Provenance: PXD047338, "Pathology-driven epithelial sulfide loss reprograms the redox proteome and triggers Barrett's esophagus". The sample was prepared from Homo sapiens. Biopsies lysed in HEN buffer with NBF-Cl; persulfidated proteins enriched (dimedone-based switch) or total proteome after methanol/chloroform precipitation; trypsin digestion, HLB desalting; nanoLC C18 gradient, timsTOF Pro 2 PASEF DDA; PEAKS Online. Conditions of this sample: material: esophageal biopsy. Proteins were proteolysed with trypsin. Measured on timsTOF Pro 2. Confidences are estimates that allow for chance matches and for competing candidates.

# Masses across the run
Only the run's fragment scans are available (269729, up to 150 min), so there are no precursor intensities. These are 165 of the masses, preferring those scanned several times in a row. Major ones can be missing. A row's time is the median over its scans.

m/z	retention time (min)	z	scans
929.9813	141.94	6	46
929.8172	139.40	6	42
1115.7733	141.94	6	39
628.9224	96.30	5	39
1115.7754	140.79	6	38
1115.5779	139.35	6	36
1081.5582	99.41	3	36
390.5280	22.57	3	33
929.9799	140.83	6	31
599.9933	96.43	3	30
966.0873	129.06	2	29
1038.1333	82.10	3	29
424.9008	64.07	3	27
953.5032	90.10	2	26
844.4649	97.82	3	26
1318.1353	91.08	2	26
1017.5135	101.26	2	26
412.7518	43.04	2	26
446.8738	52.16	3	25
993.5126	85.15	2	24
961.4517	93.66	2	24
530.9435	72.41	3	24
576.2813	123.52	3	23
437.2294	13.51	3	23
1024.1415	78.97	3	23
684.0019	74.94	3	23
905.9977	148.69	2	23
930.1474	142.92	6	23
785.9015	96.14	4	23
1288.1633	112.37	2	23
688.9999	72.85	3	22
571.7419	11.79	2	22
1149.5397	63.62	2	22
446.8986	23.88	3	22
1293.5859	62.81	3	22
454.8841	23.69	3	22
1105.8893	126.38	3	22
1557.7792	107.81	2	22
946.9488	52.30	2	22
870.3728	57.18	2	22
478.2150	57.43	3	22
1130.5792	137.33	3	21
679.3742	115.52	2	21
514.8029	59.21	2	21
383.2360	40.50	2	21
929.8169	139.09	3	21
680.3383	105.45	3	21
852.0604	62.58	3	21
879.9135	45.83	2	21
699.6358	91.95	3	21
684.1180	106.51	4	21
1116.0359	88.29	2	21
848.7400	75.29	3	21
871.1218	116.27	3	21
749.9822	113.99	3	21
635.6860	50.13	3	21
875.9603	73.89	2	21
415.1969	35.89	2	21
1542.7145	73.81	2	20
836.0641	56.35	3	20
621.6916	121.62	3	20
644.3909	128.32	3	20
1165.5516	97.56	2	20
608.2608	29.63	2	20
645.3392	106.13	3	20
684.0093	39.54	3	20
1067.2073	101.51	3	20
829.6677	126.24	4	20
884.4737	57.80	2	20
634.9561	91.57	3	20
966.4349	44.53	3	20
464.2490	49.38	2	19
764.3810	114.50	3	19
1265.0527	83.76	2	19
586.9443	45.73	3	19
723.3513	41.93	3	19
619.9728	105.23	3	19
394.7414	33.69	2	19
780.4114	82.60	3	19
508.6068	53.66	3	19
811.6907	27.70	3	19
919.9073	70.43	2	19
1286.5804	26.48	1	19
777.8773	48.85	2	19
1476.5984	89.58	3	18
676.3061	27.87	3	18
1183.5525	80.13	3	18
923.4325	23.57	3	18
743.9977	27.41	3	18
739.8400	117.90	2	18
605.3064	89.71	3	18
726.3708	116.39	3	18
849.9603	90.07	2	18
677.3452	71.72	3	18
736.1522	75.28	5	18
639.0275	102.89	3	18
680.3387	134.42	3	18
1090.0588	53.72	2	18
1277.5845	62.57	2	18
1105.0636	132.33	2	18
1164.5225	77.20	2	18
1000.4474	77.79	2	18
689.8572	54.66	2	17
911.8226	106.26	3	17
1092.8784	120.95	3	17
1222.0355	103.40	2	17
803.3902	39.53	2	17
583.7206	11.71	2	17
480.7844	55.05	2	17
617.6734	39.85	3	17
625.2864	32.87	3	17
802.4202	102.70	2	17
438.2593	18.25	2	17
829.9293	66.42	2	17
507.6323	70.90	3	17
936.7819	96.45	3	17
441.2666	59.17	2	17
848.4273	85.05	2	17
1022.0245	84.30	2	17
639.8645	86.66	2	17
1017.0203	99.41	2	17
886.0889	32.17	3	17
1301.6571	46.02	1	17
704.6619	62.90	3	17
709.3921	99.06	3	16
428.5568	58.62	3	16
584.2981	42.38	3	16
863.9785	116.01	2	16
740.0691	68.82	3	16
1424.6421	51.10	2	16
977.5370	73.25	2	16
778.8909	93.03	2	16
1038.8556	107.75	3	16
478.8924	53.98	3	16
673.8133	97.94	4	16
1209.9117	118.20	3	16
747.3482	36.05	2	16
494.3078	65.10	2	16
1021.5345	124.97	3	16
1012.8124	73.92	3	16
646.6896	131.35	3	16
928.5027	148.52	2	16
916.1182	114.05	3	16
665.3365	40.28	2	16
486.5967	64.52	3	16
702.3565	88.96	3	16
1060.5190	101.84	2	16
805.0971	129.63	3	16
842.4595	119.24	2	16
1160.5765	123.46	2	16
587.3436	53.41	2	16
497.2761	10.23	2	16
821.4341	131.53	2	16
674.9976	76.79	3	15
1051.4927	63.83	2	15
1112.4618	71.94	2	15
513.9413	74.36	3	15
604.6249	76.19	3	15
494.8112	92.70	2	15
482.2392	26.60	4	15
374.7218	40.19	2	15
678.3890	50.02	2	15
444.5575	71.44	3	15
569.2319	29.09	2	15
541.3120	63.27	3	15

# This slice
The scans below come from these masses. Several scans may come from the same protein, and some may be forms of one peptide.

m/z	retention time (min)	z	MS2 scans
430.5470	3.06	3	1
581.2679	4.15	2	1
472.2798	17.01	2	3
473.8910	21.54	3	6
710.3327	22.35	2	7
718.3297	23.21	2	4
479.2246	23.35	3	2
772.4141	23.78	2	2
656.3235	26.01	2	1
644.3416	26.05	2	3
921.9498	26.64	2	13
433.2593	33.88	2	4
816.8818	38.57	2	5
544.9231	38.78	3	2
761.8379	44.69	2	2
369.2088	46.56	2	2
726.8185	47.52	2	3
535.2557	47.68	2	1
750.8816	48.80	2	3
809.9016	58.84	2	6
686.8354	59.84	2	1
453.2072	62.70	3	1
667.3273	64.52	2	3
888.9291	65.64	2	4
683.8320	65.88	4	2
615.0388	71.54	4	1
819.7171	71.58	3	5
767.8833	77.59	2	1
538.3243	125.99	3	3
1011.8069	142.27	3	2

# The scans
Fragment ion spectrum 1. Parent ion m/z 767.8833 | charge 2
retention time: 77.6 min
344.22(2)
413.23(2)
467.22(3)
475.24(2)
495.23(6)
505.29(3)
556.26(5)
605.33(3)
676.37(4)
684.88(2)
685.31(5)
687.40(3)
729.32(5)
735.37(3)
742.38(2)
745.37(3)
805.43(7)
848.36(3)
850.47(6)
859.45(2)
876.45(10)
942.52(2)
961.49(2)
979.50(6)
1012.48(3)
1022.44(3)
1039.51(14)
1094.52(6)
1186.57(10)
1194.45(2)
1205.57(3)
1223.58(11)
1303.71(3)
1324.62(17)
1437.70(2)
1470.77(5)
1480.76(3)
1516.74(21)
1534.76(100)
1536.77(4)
Putative IDs:
  PITEDEYLENALK	99%
Ion assignments: 1534.76: prec; 1324.62: y11; 1223.58: y10; 1094.52: y9; 979.50: y8; 850.47: y7; 556.26: b5; 685.31: b6; 848.36: b7; 1205.57: y10-18; 687.40: y6; 961.49: y8-18; 1437.70: y12

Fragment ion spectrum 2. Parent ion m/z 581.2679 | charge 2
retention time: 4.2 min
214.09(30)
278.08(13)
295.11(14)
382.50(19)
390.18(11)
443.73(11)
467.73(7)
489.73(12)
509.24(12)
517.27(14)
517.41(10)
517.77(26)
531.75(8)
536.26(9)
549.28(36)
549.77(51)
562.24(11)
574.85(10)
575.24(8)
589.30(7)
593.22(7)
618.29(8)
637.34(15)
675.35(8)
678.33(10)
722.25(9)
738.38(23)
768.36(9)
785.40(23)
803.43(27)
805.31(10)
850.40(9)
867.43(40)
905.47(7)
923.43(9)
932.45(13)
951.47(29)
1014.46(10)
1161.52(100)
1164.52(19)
Putative IDs:
  FM(ox)ETTM(ox)NKK	99%
Ion assignments: 1161.52: prec; 867.43: y7; 803.43: y7-64; 738.38: y6; 637.34: y5; 295.11: b2; 1014.46: y8; 850.40: y7-17

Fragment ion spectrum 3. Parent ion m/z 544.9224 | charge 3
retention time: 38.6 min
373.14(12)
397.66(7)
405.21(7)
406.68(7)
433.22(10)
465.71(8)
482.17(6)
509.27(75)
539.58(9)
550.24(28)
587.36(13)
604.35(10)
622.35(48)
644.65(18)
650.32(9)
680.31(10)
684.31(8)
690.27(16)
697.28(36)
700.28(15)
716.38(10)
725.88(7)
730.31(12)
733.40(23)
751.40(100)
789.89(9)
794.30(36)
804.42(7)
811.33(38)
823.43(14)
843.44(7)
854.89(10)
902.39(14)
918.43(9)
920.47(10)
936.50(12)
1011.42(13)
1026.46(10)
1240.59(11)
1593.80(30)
Putative IDs:
  KYEEM(ox)NAEISQFK	99%
Ion assignments: 751.40: y6; 509.27: y4; 622.35: y5; 811.33: b6; 697.28: b5; 794.30: b6-17; 550.24: b4; 733.40: y6-18; 1011.42: b8; 936.50: y8; 604.35: y5-18; 405.21: y3-17; 397.66: b6-17^2+; 804.42: y7-18

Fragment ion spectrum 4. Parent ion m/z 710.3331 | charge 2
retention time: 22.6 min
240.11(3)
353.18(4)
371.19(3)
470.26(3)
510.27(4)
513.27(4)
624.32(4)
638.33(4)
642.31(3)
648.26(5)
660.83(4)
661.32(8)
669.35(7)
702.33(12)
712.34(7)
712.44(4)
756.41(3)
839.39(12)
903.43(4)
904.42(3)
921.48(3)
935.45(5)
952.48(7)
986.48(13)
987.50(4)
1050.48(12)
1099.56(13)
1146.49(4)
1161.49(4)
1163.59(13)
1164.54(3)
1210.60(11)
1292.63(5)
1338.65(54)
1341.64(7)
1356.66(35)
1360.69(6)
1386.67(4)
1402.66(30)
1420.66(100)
Putative IDs:
  EQIM(ox)M(ox)LEHTQK	90%
Ion assignments: 513.27: y4; 624.32: y5-18; 353.18: b3-18; 642.31: y5; 371.19: b3

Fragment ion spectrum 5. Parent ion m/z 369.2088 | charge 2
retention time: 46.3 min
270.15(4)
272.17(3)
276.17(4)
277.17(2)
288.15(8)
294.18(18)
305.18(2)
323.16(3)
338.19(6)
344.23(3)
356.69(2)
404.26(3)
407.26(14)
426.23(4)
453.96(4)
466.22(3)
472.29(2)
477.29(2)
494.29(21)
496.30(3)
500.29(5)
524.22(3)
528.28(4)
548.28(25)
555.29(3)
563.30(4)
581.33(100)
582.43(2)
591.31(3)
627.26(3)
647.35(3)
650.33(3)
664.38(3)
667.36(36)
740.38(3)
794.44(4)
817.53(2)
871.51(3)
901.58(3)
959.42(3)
Putative IDs:
  GVSSLFK	90%
Ion assignments: 581.33: y5; 494.29: y4; 294.18: y2; 407.26: y3; 288.15: SSL internal; 276.17: y2-18; 270.15: SSL-18 internal; 426.23: b5-18; 591.31: b6

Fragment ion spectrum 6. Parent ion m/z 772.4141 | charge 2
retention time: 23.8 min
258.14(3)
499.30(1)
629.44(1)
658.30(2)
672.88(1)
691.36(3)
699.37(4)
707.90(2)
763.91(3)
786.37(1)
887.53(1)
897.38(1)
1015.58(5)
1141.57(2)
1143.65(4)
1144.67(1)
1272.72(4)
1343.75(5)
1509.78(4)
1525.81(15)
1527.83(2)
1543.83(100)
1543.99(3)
Putative IDs:
  EAAEKEQELLKQK	99%
Ion assignments: 1543.83: prec; 1015.58: y8; 1343.75: y11; 1272.72: y10; 699.37: b12^2+; 763.91: prec-17^2+; 258.14: y2-17; 1141.57: b10; 658.30: b6; 707.90: y12^2+; 629.44: y5; 786.37: b7

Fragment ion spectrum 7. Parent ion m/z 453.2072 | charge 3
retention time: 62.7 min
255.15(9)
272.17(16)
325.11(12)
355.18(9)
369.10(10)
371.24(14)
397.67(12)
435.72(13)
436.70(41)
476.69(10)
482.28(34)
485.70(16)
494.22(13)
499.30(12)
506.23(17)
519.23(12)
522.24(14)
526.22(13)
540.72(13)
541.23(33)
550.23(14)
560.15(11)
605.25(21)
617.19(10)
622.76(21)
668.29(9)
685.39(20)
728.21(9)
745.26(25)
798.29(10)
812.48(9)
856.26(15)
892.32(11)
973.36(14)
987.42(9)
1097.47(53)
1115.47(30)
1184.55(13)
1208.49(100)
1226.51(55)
Putative IDs:
  IEQDYWQVPR with an aluminium ion in place of three protons (+23.958 Da); the site is not settled	90%
Ion assignments: 1226.51: y9-18; 1097.47: y8-18; 482.28: y4-17; 1115.47: y8; 622.76: y9^2+; 685.39: y5; 272.17: y2; 485.70: y7-17^2+; 371.24: y3; 494.22: y7^2+; 499.30: y4; 560.15: EQD(al)Y internal; 617.19: QD(al)YW internal; 987.42: y7

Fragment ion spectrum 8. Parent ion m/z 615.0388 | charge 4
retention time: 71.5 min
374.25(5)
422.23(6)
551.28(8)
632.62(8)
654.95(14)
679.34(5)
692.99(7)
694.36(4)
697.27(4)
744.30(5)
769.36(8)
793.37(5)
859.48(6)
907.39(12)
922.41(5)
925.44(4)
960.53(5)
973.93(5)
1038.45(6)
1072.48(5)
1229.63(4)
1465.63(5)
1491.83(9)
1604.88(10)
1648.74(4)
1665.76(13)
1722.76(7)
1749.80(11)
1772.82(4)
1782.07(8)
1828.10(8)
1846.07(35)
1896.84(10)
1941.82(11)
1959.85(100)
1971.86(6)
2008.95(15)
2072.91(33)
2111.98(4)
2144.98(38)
Putative IDs:
  EAIAIFM(ox)EHSFKDENQEFQK	90%
Ion assignments: 1959.85: y15; 2072.91: y16; 1665.76: y13; 1941.82: y15-18; 551.28: y4; 922.41: y7; 679.34: y5; 793.37: y6; 1072.48: y17^2+; 1648.74: y13-17

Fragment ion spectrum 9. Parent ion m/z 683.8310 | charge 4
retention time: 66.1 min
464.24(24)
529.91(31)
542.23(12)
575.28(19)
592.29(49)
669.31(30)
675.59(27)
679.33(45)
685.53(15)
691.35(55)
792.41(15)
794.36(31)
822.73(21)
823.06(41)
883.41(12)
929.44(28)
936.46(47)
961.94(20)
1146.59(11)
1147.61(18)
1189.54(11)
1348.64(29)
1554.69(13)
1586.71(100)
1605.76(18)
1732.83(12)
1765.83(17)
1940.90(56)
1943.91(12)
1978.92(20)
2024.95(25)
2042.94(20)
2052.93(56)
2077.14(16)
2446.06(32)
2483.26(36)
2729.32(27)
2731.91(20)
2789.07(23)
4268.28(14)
Putative IDs:
  SYLM(ox)NHLAGQNHGFPLGSTVQSETK	90%
Ion assignments: 1586.71: b14; 1940.90: b18; 691.35: y6; 592.29: y5; 936.46: y9; 679.33: prec-18^4+; 929.44: y18^2+; 2024.95: b19-17; 464.24: y4; 961.94: b18-18^2+; 575.28: y5-17; 792.41: y7; 1146.59: y11

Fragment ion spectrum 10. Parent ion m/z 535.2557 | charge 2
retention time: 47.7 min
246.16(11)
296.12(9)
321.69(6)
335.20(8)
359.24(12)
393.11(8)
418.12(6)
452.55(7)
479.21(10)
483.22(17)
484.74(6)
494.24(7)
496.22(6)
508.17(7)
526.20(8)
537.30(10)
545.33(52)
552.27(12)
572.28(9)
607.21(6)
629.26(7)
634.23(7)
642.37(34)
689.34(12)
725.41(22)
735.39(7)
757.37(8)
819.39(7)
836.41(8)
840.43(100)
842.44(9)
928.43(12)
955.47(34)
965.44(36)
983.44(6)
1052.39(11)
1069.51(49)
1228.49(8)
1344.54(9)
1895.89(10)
Putative IDs:
  NDDT(-h2o)PWIAR	85%
Ion assignments: 840.43: y7; 545.33: y4; 1069.51: prec; 955.47: y8; 642.37: y5; 725.41: y6; 359.24: y3; 508.17: b5-17; 321.69: y5^2+

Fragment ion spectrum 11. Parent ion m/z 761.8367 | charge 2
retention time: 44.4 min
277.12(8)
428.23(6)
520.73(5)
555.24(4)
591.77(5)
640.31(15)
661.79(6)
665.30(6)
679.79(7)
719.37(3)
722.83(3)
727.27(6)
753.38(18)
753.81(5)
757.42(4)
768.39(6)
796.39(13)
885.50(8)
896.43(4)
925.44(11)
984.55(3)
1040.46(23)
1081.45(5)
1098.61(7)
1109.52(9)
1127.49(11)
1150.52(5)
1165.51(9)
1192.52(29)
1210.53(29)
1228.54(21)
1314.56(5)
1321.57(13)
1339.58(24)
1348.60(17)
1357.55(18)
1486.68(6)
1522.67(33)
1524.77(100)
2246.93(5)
Putative IDs:
  SSPRPDGVEDSTEF	99%
Ion assignments: 1522.67: prec; 1210.53: b12-18; 1339.58: b13-18; 1040.46: b10; 1228.54: b12; 1348.60: y12; 640.31: b6; 796.39: b8; 1127.49: b11; 925.44: b9; 277.12: y2-18; 428.23: b4; 768.39: a8; 727.27: y6; 520.73: b10^2+; 555.24: b11-18^2+

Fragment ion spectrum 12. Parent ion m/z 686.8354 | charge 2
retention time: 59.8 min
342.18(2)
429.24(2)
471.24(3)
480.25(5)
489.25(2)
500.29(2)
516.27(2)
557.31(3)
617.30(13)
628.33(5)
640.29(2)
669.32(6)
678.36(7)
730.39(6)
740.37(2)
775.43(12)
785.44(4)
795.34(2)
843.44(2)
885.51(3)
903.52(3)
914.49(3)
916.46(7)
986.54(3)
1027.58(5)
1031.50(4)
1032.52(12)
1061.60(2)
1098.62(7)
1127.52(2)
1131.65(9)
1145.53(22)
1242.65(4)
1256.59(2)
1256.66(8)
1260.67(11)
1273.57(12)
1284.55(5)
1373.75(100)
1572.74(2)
Putative IDs:
  VQNDWLHEGFK	99%
Ion assignments: 1145.53: y9; 617.30: y5; 1273.57: y10; 916.46: y7; 730.39: y6; 480.25: y4; 1031.50: y8; 342.18: b3; 1256.59: y10-17; 1127.52: y9-18
Probably co-isolated: IEVEKPFAIAKE, 2+, precursor 687.38. Ions: 471.24: b4; 775.43: y7; 903.52: y8; 914.49: b8; 1027.58: b9; 1098.62: b10; 1260.67: y11

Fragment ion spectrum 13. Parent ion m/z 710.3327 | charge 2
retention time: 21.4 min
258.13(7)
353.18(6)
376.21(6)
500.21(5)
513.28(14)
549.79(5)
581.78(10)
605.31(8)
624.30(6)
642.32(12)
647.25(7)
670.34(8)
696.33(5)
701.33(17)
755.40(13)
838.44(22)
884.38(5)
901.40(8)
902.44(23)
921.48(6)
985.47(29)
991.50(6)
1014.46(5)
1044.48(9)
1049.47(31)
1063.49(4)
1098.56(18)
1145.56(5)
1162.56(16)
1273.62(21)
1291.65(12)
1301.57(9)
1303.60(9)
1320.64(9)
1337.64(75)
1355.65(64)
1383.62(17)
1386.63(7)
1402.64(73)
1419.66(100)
Putative IDs:
  EQIM(ox)M(ox)LEHTQK	99%
Ion assignments: 1419.66: prec; 1049.47: y8; 985.47: y8-64; 902.44: y7; 838.44: y7-64; 1098.56: y9-64; 701.33: prec-18^2+; 1162.56: y9; 513.28: y4; 755.40: y6; 642.32: y5; 581.78: y9^2+; 647.25: b5-18; 624.30: y5-18; 353.18: b3-18; 376.21: y3; 500.21: b4-18

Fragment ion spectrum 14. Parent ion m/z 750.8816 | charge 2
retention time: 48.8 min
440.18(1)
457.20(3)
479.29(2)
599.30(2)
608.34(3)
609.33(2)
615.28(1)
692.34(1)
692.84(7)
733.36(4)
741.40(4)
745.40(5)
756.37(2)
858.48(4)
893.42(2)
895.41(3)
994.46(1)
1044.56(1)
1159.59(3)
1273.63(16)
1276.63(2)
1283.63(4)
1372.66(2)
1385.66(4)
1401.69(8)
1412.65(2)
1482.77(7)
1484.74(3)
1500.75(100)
Relative to scan 12, the neutral mass is about 128.09 Da heavier. Shifted by that mass: scan 12's y4 to 608.34 (y5 here), y5 to 745.40 (y6 here), y6 to 858.48 (y7 here), y7 to 1044.56 (y8 here), y8 to 1159.59 (y9 here).
Putative IDs:
  VQNDWLHEGFKK	99%
Ion assignments: 1500.75: prec; 1273.63: y10; 1401.69: y11; 692.84: y11-17^2+; 745.40: y6; 858.48: y7; 1159.59: y9; 457.20: b4; 608.34: y5; 756.37: b6; 893.42: b7; 479.29: y4; 440.18: b4-17; 692.34: y11-18^2+; 1044.56: y8

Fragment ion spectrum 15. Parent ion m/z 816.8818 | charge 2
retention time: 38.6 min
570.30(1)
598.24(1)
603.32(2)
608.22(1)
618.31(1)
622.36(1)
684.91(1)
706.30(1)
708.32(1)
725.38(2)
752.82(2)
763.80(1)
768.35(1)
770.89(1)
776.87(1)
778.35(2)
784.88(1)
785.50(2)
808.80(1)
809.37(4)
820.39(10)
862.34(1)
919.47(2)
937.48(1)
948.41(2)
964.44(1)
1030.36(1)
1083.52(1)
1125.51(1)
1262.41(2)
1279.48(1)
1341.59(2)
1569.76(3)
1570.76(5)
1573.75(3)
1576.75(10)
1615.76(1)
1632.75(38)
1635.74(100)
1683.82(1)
Putative IDs:
  KYEEM(ox)NAEISQFK	90%
Ion assignments: 1632.75: prec; 1341.59: y11; 919.47: y8-17; 784.88: prec-64^2+; 1083.52: y9; 622.36: y5

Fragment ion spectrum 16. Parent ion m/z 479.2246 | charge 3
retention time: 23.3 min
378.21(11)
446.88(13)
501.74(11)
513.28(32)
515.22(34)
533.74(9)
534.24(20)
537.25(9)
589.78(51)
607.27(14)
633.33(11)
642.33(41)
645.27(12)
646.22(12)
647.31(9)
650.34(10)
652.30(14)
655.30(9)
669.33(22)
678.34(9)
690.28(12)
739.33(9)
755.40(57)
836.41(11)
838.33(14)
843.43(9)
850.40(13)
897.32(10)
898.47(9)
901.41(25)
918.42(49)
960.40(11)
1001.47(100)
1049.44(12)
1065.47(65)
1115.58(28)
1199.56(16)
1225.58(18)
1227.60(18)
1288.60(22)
Compared with scan 13, this peptide measures about 16.00 Da heavier. The peaks in common include scan 13's y4, y5 and y6. Moved by the same mass, divided by the ion's charge: scan 13's y7 to 918.42, y8 to 1065.47, y9^2+ to 589.78.
Putative IDs:
  EQIM(ox)M(diox)LEHTQK	90%
Ion assignments: 1001.47: y8-64; 1065.47: y8; 755.40: y6; 589.78: y9^2+; 918.42: y7; 642.33: y5; 513.28: y4; 901.41: y7-17; 1288.60: y10-18; 645.27: b10^2+; 378.21: y6^2+

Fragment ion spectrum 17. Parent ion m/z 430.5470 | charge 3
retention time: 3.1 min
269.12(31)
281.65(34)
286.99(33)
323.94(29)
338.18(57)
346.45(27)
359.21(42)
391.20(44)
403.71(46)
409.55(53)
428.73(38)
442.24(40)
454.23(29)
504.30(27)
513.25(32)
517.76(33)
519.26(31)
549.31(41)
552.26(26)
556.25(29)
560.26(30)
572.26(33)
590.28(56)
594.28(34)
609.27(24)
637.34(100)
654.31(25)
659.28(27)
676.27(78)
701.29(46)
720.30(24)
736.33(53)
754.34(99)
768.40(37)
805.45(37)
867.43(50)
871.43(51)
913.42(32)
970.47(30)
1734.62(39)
Putative IDs:
  KFM(ox)ETTM(ox)NKK	95%
Ion assignments: 637.34: y5; 754.34: b6; 736.33: b6-18; 867.43: y7; 359.21: b3-64; 572.26: b9^2+; 519.26: y4-17; 552.26: b4

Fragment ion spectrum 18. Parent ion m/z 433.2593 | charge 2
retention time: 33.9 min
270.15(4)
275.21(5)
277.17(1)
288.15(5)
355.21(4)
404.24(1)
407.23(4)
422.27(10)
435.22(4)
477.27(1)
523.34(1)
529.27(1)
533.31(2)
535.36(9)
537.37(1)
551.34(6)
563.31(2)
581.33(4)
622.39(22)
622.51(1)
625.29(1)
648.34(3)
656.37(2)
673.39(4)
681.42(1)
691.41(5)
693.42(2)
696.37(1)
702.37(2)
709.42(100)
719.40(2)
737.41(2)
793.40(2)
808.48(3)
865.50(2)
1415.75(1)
Against scan 5, this peptide measures about 128.10 Da heavier. Moved by the same mass: scan 5's b6 to 719.40 (b7 here), y2 to 422.27 (y3 here), y3 to 535.36 (y4 here), y4 to 622.39 (y5 here), y5 to 709.42 (y6 here).
Putative IDs:
  GVSSLFKK	99%
Ion assignments: 709.42: y6; 622.39: y5; 422.27: y3; 535.36: y4; 288.15: SSL internal; 691.41: y6-18; 275.21: y2; 435.22: SSLF internal; 355.21: y6^2+; 808.48: y7; 702.37: b7-17; 719.40: b7

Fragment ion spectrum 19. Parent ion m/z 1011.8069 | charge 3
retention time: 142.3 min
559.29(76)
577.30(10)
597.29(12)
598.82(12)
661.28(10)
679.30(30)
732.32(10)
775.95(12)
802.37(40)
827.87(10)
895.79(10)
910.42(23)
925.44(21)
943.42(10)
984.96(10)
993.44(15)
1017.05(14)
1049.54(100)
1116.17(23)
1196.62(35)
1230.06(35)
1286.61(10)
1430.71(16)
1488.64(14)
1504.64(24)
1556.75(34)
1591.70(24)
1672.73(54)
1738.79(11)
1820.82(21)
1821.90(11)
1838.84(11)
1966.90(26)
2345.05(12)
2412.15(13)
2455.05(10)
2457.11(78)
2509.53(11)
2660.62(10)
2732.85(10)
Putative IDs:
  SSPRPDGVEDSTEFVSFFPDFLW(ox)TVR	35%
Ion assignments: 1049.54: y8; 2457.11: b22; 559.29: y4-18; 1672.73: b16-18; 802.37: b15^2+; 1196.62: y9; 679.30: b13^2+; 1966.90: b18-18; 1504.64: b14; 910.42: b17-18^2+; 1820.82: b17-17; 925.44: b9; 1430.71: y11; 598.82: y9^2+; 577.30: y4

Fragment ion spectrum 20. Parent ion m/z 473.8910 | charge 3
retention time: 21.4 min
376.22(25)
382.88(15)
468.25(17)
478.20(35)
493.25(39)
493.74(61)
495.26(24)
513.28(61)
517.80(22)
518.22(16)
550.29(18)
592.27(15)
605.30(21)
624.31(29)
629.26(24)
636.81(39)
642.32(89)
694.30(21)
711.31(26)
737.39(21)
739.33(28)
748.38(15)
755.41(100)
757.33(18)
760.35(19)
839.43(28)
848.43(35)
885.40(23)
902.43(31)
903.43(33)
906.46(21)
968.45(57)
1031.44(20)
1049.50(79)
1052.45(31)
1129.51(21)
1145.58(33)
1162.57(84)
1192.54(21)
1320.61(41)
Same neutral mass as scan 13, in a different charge state and at about the same time. Shared peaks include scan 13's y3, y4, y5, y6, y7 and y9.
Putative IDs:
  EQIM(ox)M(ox)LEHTQK	99%
Ion assignments: 755.41: y6; 642.32: y5; 1162.57: y9; 513.28: y4; 636.81: y10-18^2+; 903.43: y7 13C; 902.43: y7; 624.31: y5-18; 376.22: y3; 495.26: y4-18; 885.40: y7-17; 737.39: y6-18; 1031.44: y8-18; 760.35: b6-18; 518.22: b4

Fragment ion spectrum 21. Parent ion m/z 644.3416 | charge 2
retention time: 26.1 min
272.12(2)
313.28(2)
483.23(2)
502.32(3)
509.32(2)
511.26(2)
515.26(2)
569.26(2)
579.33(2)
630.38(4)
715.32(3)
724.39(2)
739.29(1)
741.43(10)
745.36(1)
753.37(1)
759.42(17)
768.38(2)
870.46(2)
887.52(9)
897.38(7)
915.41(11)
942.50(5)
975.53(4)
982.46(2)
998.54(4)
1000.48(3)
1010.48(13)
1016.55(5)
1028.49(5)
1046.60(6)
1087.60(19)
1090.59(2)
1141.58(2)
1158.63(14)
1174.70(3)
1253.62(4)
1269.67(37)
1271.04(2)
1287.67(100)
Against scan 6, the neutral mass is about 256.14 Da lighter. Recurring here: that scan's b10. Shifted by that mass: that scan's y8 to 759.42 (y6 here), y11 to 1087.60 (y9 here).
Putative IDs:
  EAAEKEQELLK	99%
Ion assignments: 1287.67: prec; 1087.60: y9; 759.42: y6; 1158.63: y10; 1010.48: b9-18; 915.41: b8; 741.43: y6-18; 887.52: y7; 897.38: b8-18; 1028.49: b9; 1016.55: y8; 630.38: y5; 998.54: y8-18; 502.32: y4; 1141.58: b10; 272.12: b3

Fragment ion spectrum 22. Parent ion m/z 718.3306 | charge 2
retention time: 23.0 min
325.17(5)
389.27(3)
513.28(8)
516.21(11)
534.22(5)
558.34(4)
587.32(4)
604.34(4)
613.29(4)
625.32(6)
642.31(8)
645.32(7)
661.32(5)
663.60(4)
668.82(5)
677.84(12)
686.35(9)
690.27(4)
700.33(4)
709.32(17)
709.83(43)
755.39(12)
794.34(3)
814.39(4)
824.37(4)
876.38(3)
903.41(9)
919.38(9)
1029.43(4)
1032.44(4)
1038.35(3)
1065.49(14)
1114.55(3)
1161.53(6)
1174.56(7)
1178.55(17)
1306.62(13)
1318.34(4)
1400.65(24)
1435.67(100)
The same neutral mass as scan 16, in a different charge state and at about the same time. A modification may sit on another residue here, which would move the fragments between the two sites. Shared peaks include that scan's y4, y5, y6 and y8.
Putative IDs:
  EQIM(diox)M(ox)LEHTQK	90%
Ion assignments: 709.83: prec-17^2+; 709.32: prec-18^2+; 1178.55: y9; 1065.49: y8; 1306.62: y10; 755.39: y6; 516.21: b4-18; 642.31: y5; 513.28: y4; 1161.53: y9-17; 534.22: b4; 794.34: b6; 1114.55: y9-64

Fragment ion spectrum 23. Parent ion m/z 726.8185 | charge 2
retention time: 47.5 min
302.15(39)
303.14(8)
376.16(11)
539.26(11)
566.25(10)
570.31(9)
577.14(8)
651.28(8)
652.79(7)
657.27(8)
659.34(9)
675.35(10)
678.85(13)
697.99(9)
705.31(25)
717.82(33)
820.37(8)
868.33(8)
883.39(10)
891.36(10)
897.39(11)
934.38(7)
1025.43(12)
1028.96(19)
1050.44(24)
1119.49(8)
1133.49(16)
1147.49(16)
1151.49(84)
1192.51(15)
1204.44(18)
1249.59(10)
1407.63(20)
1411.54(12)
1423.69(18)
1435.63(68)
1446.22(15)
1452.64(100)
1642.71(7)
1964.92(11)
Putative IDs:
  M(ox)IDTTKNDDTPW	80%
Ion assignments: 1452.64: prec; 1151.49: b10; 302.15: y2; 717.82: prec-18^2+; 1050.44: b9; 1133.49: b10-18; 1192.51: y10; 376.16: b3; 820.37: b7

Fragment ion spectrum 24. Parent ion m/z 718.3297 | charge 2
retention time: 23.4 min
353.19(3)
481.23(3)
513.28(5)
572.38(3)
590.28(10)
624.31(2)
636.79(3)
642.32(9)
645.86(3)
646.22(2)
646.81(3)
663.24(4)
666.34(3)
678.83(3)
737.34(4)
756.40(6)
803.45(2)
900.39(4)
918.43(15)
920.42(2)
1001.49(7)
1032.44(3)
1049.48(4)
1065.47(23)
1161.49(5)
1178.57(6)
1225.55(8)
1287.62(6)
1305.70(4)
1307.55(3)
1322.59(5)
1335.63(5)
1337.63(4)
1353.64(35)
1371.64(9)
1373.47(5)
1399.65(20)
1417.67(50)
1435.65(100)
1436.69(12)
Same precursor as scan 22 and at about the same time. A modification may sit on another residue here, which would move the fragments between the two sites. Recurring here: that scan's y4, y5 and y8.
Putative IDs:
  EQIM(ox)M(diox)LEHTQK	90%
Ion assignments: 1435.65: prec; 1065.47: y8; 918.43: y7; 642.32: y5; 1225.55: b10-64; 1161.49: b9; 513.28: y4; 663.24: b5-18; 624.31: y5-18

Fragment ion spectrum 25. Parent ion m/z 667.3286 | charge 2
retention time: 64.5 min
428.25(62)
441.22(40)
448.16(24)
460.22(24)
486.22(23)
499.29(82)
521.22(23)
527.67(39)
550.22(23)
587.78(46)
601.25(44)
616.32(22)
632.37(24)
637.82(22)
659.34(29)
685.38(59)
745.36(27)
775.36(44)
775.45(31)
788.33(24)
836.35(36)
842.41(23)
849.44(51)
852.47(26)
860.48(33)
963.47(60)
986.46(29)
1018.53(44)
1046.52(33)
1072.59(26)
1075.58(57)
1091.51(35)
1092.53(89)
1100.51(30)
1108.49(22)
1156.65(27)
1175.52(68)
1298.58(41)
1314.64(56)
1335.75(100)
Against scan 7, this peptide measures about 23.96 Da lighter. The peaks in common include scan 7's y4 and y5. Moved by the same mass: scan 7's y7 to 963.47, y8 to 1091.51.
Putative IDs:
  IEQDYWQVPR	99%
Ion assignments: 499.29: y4; 963.47: y7; 685.38: y5; 1091.51: y8; 486.22: b4

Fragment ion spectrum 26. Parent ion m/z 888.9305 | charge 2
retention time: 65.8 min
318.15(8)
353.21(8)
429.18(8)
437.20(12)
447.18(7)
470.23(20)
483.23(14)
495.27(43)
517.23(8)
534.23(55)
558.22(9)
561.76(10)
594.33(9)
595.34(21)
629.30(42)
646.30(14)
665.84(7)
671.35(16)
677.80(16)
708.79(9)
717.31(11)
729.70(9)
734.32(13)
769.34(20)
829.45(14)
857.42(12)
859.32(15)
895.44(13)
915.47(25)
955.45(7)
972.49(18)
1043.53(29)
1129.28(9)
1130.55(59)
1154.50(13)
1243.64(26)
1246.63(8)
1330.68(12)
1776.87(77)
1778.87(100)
Putative IDs:
  GLM(ox)ESISAGSFSVPGGHK	99%
Ion assignments: 1776.87: prec; 1130.55: y12; 534.23: b5; 495.27: y5; 629.30: b6-18; 1043.53: y11; 1243.64: y13; 915.47: y9; 470.23: b5-64; 972.49: y10; 1330.68: y14; 594.33: y6; 429.18: b4-18; 318.15: b3; 447.18: b4; 665.84: y14^2+; 955.45: y10-17

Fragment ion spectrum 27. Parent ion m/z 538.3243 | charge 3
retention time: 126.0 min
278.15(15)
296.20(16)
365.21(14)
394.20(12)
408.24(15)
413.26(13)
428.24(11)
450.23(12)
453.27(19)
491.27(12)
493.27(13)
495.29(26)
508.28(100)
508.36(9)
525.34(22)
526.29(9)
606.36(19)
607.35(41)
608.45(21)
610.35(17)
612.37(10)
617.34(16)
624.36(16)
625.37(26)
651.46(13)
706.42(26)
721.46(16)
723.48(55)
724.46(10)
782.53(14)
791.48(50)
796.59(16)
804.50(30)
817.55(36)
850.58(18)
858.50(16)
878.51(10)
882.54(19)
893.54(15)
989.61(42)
Putative IDs:
  ISQPVVVVAIVGLYR	90%
Ion assignments: 508.28: y4; 791.48: y7; 989.61: y9; 607.35: y5; 804.50: b8-18; 706.42: b7-17; 606.36: b6-18; 624.36: b6; 893.54: b9; 491.27: y4-17

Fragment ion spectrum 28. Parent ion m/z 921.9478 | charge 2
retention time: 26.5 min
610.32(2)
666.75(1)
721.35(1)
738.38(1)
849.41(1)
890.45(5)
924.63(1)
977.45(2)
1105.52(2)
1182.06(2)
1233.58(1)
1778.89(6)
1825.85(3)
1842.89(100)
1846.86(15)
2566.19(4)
Putative IDs:
  (pyro)-QKLQEQQQQMEAQDK	60%
Ion assignments: 977.45: y8; 610.32: b5; 1105.52: y9; 721.35: b6-17; 738.38: b6; 849.41: b7-17

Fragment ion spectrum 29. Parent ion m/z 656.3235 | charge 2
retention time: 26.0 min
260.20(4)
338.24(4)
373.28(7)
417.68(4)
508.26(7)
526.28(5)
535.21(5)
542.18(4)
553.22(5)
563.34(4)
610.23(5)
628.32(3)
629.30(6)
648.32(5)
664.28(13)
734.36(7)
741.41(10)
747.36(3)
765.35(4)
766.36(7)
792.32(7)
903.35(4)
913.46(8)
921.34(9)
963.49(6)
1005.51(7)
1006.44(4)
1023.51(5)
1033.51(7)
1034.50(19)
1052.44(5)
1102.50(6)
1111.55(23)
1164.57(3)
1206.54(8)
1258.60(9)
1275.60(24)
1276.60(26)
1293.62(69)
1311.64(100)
Putative IDs:
  EAAEKEQELLK + an aluminium ion in place of three protons (+23.958 Da) (site open)	40%
Ion assignments: 1111.55: y9; 741.41: y6-18; 921.34: b8-18; 792.32: b7-18; 373.28: y3; 1023.51: y8-17; 553.22: b5; 1052.44: b9; 535.21: b5-18; 260.20: y2; 1164.57: y10-18

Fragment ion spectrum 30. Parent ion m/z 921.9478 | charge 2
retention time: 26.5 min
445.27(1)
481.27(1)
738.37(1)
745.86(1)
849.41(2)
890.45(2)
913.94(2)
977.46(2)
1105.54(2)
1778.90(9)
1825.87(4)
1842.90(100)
Putative IDs:
  (pyro)-QKLQEQQQQMEAQDK	60%
Ion assignments: 849.41: b7-17; 977.46: b8-17; 1105.54: b9-17; 738.37: b6; 481.27: b4

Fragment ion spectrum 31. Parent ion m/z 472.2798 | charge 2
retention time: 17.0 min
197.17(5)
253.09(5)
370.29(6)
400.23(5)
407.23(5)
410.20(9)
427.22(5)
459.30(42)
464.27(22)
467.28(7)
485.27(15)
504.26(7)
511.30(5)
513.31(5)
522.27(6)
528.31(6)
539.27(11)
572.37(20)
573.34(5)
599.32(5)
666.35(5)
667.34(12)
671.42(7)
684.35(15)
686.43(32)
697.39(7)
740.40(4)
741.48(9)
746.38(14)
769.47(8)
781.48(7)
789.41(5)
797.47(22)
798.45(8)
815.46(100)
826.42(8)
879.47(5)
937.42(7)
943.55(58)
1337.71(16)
Putative IDs:
  KENIAQLK	99%
Ion assignments: 815.46: y7; 459.30: y4; 686.43: y6; 572.37: y5; 684.35: b6; 485.27: b4; 667.34: b6-17; 798.45: y7-17; 666.35: b6-18

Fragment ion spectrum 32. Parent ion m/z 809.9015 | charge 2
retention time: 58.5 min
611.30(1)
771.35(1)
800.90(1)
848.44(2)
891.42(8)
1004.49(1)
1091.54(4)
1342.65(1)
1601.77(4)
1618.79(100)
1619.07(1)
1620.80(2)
Putative IDs:
  ERIEQDYWQVPR	60%
Ion assignments: 1618.79: prec; 1091.54: y8; 848.44: y6; 771.35: b6; 800.90: prec-18^2+

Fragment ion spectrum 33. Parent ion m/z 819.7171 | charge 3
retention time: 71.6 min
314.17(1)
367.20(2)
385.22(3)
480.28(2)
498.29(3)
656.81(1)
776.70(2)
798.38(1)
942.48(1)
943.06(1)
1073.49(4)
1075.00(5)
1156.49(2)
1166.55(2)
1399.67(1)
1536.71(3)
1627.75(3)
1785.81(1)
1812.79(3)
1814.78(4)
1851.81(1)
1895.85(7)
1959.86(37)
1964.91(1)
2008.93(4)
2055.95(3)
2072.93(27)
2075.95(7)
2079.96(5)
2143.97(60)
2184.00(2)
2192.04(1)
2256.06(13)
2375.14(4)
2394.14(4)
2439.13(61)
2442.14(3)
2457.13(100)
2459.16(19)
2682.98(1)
Putative IDs:
  EAIAIFM(ox)EHSFKDENQEFQK	90%
Ion assignments: 2457.13: prec; 2143.97: y17; 1959.86: y15; 2072.93: y16; 1895.85: y15-64; 2008.93: y16-64; 2055.95: y16-17; 1536.71: y12; 1812.79: y14; 498.29: b5; 480.28: b5-18; 776.70: y19^3+; 367.20: b4-18; 314.17: b3; 1399.67: y11; 798.38: prec-64^3+; 656.81: y10^2+

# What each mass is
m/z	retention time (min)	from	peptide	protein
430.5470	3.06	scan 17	KFM(ox)ETTM(ox)NKK	GBP6
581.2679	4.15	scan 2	FM(ox)ETTM(ox)NKK	GBP6
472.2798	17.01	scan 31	KENIAQLK	GBP6
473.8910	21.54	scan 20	EQIM(ox)M(ox)LEHTQK	GBP6
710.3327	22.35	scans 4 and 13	EQIM(ox)M(ox)LEHTQK	GBP6
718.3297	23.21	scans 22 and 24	EQIM(ox)M(diox)LEHTQK	GBP6
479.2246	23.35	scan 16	EQIM(ox)M(diox)LEHTQK	GBP6
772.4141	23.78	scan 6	EAAEKEQELLKQK	GBP6
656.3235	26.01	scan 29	EAAEKEQELLK + an aluminium ion in place of three protons (+23.958 Da) (site open) (only a guess)	GBP6, if the peptide is right
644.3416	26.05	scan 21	EAAEKEQELLK	GBP6
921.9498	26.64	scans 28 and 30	(pyro)-QKLQEQQQQMEAQDK (uncertain)	GBP6, if the peptide is right
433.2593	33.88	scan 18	GVSSLFKK	GBP6
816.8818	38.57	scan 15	KYEEM(ox)NAEISQFK	GBP6
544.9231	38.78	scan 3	KYEEM(ox)NAEISQFK	GBP6
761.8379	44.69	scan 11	SSPRPDGVEDSTEF	GBP6
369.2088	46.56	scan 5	GVSSLFK	GBP6
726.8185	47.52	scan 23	M(ox)IDTTKNDDTPW (uncertain)	GBP6, if the peptide is right
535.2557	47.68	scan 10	NDDT(-h2o)PWIAR	GBP6
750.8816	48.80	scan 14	VQNDWLHEGFKK	GBP6
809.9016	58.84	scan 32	ERIEQDYWQVPR (uncertain)	GBP6, if the peptide is right
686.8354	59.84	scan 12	VQNDWLHEGFK	GBP6
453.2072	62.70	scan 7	IEQDYWQVPR + an aluminium ion in place of three protons (+23.958 Da) (site open)	GBP6
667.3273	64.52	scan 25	IEQDYWQVPR	GBP6
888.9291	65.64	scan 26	GLM(ox)ESISAGSFSVPGGHK	GBP6
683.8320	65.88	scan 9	SYLM(ox)NHLAGQNHGFPLGSTVQSETK	GBP6
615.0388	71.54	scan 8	EAIAIFM(ox)EHSFKDENQEFQK	GBP6
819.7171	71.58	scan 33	EAIAIFM(ox)EHSFKDENQEFQK	GBP6
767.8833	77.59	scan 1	PITEDEYLENALK	GBP6 (or a close relative)
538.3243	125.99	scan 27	ISQPVVVVAIVGLYR	GBP6 (or a close relative)
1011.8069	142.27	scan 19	SSPRPDGVEDSTEFVSFFPDFLW(ox)TVR (only a guess)	GBP6, if the peptide is right

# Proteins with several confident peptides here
- Scans 1, 2, 3, 4, 5, 6, 7, 8, 9, 10, 11, 12, 13, 14, 15, 16, 17, 18, 20, 21, 22, 24, 25, 26, 27, 31 and 33: 19 peptides of Guanylate-binding protein 6 (GBP6, Q6ZN66). These scans cover residues 34-48, 52-76, 156-169, 193-205, 362-391, 416-433, 442-451, 496-508, 524-531, 544-579, 587-595 and 621-628 of its 633 residues. 2 of the peptides could also come from a close relative. Scans 19, 23, 28, 29, 30 and 32 may belong here too.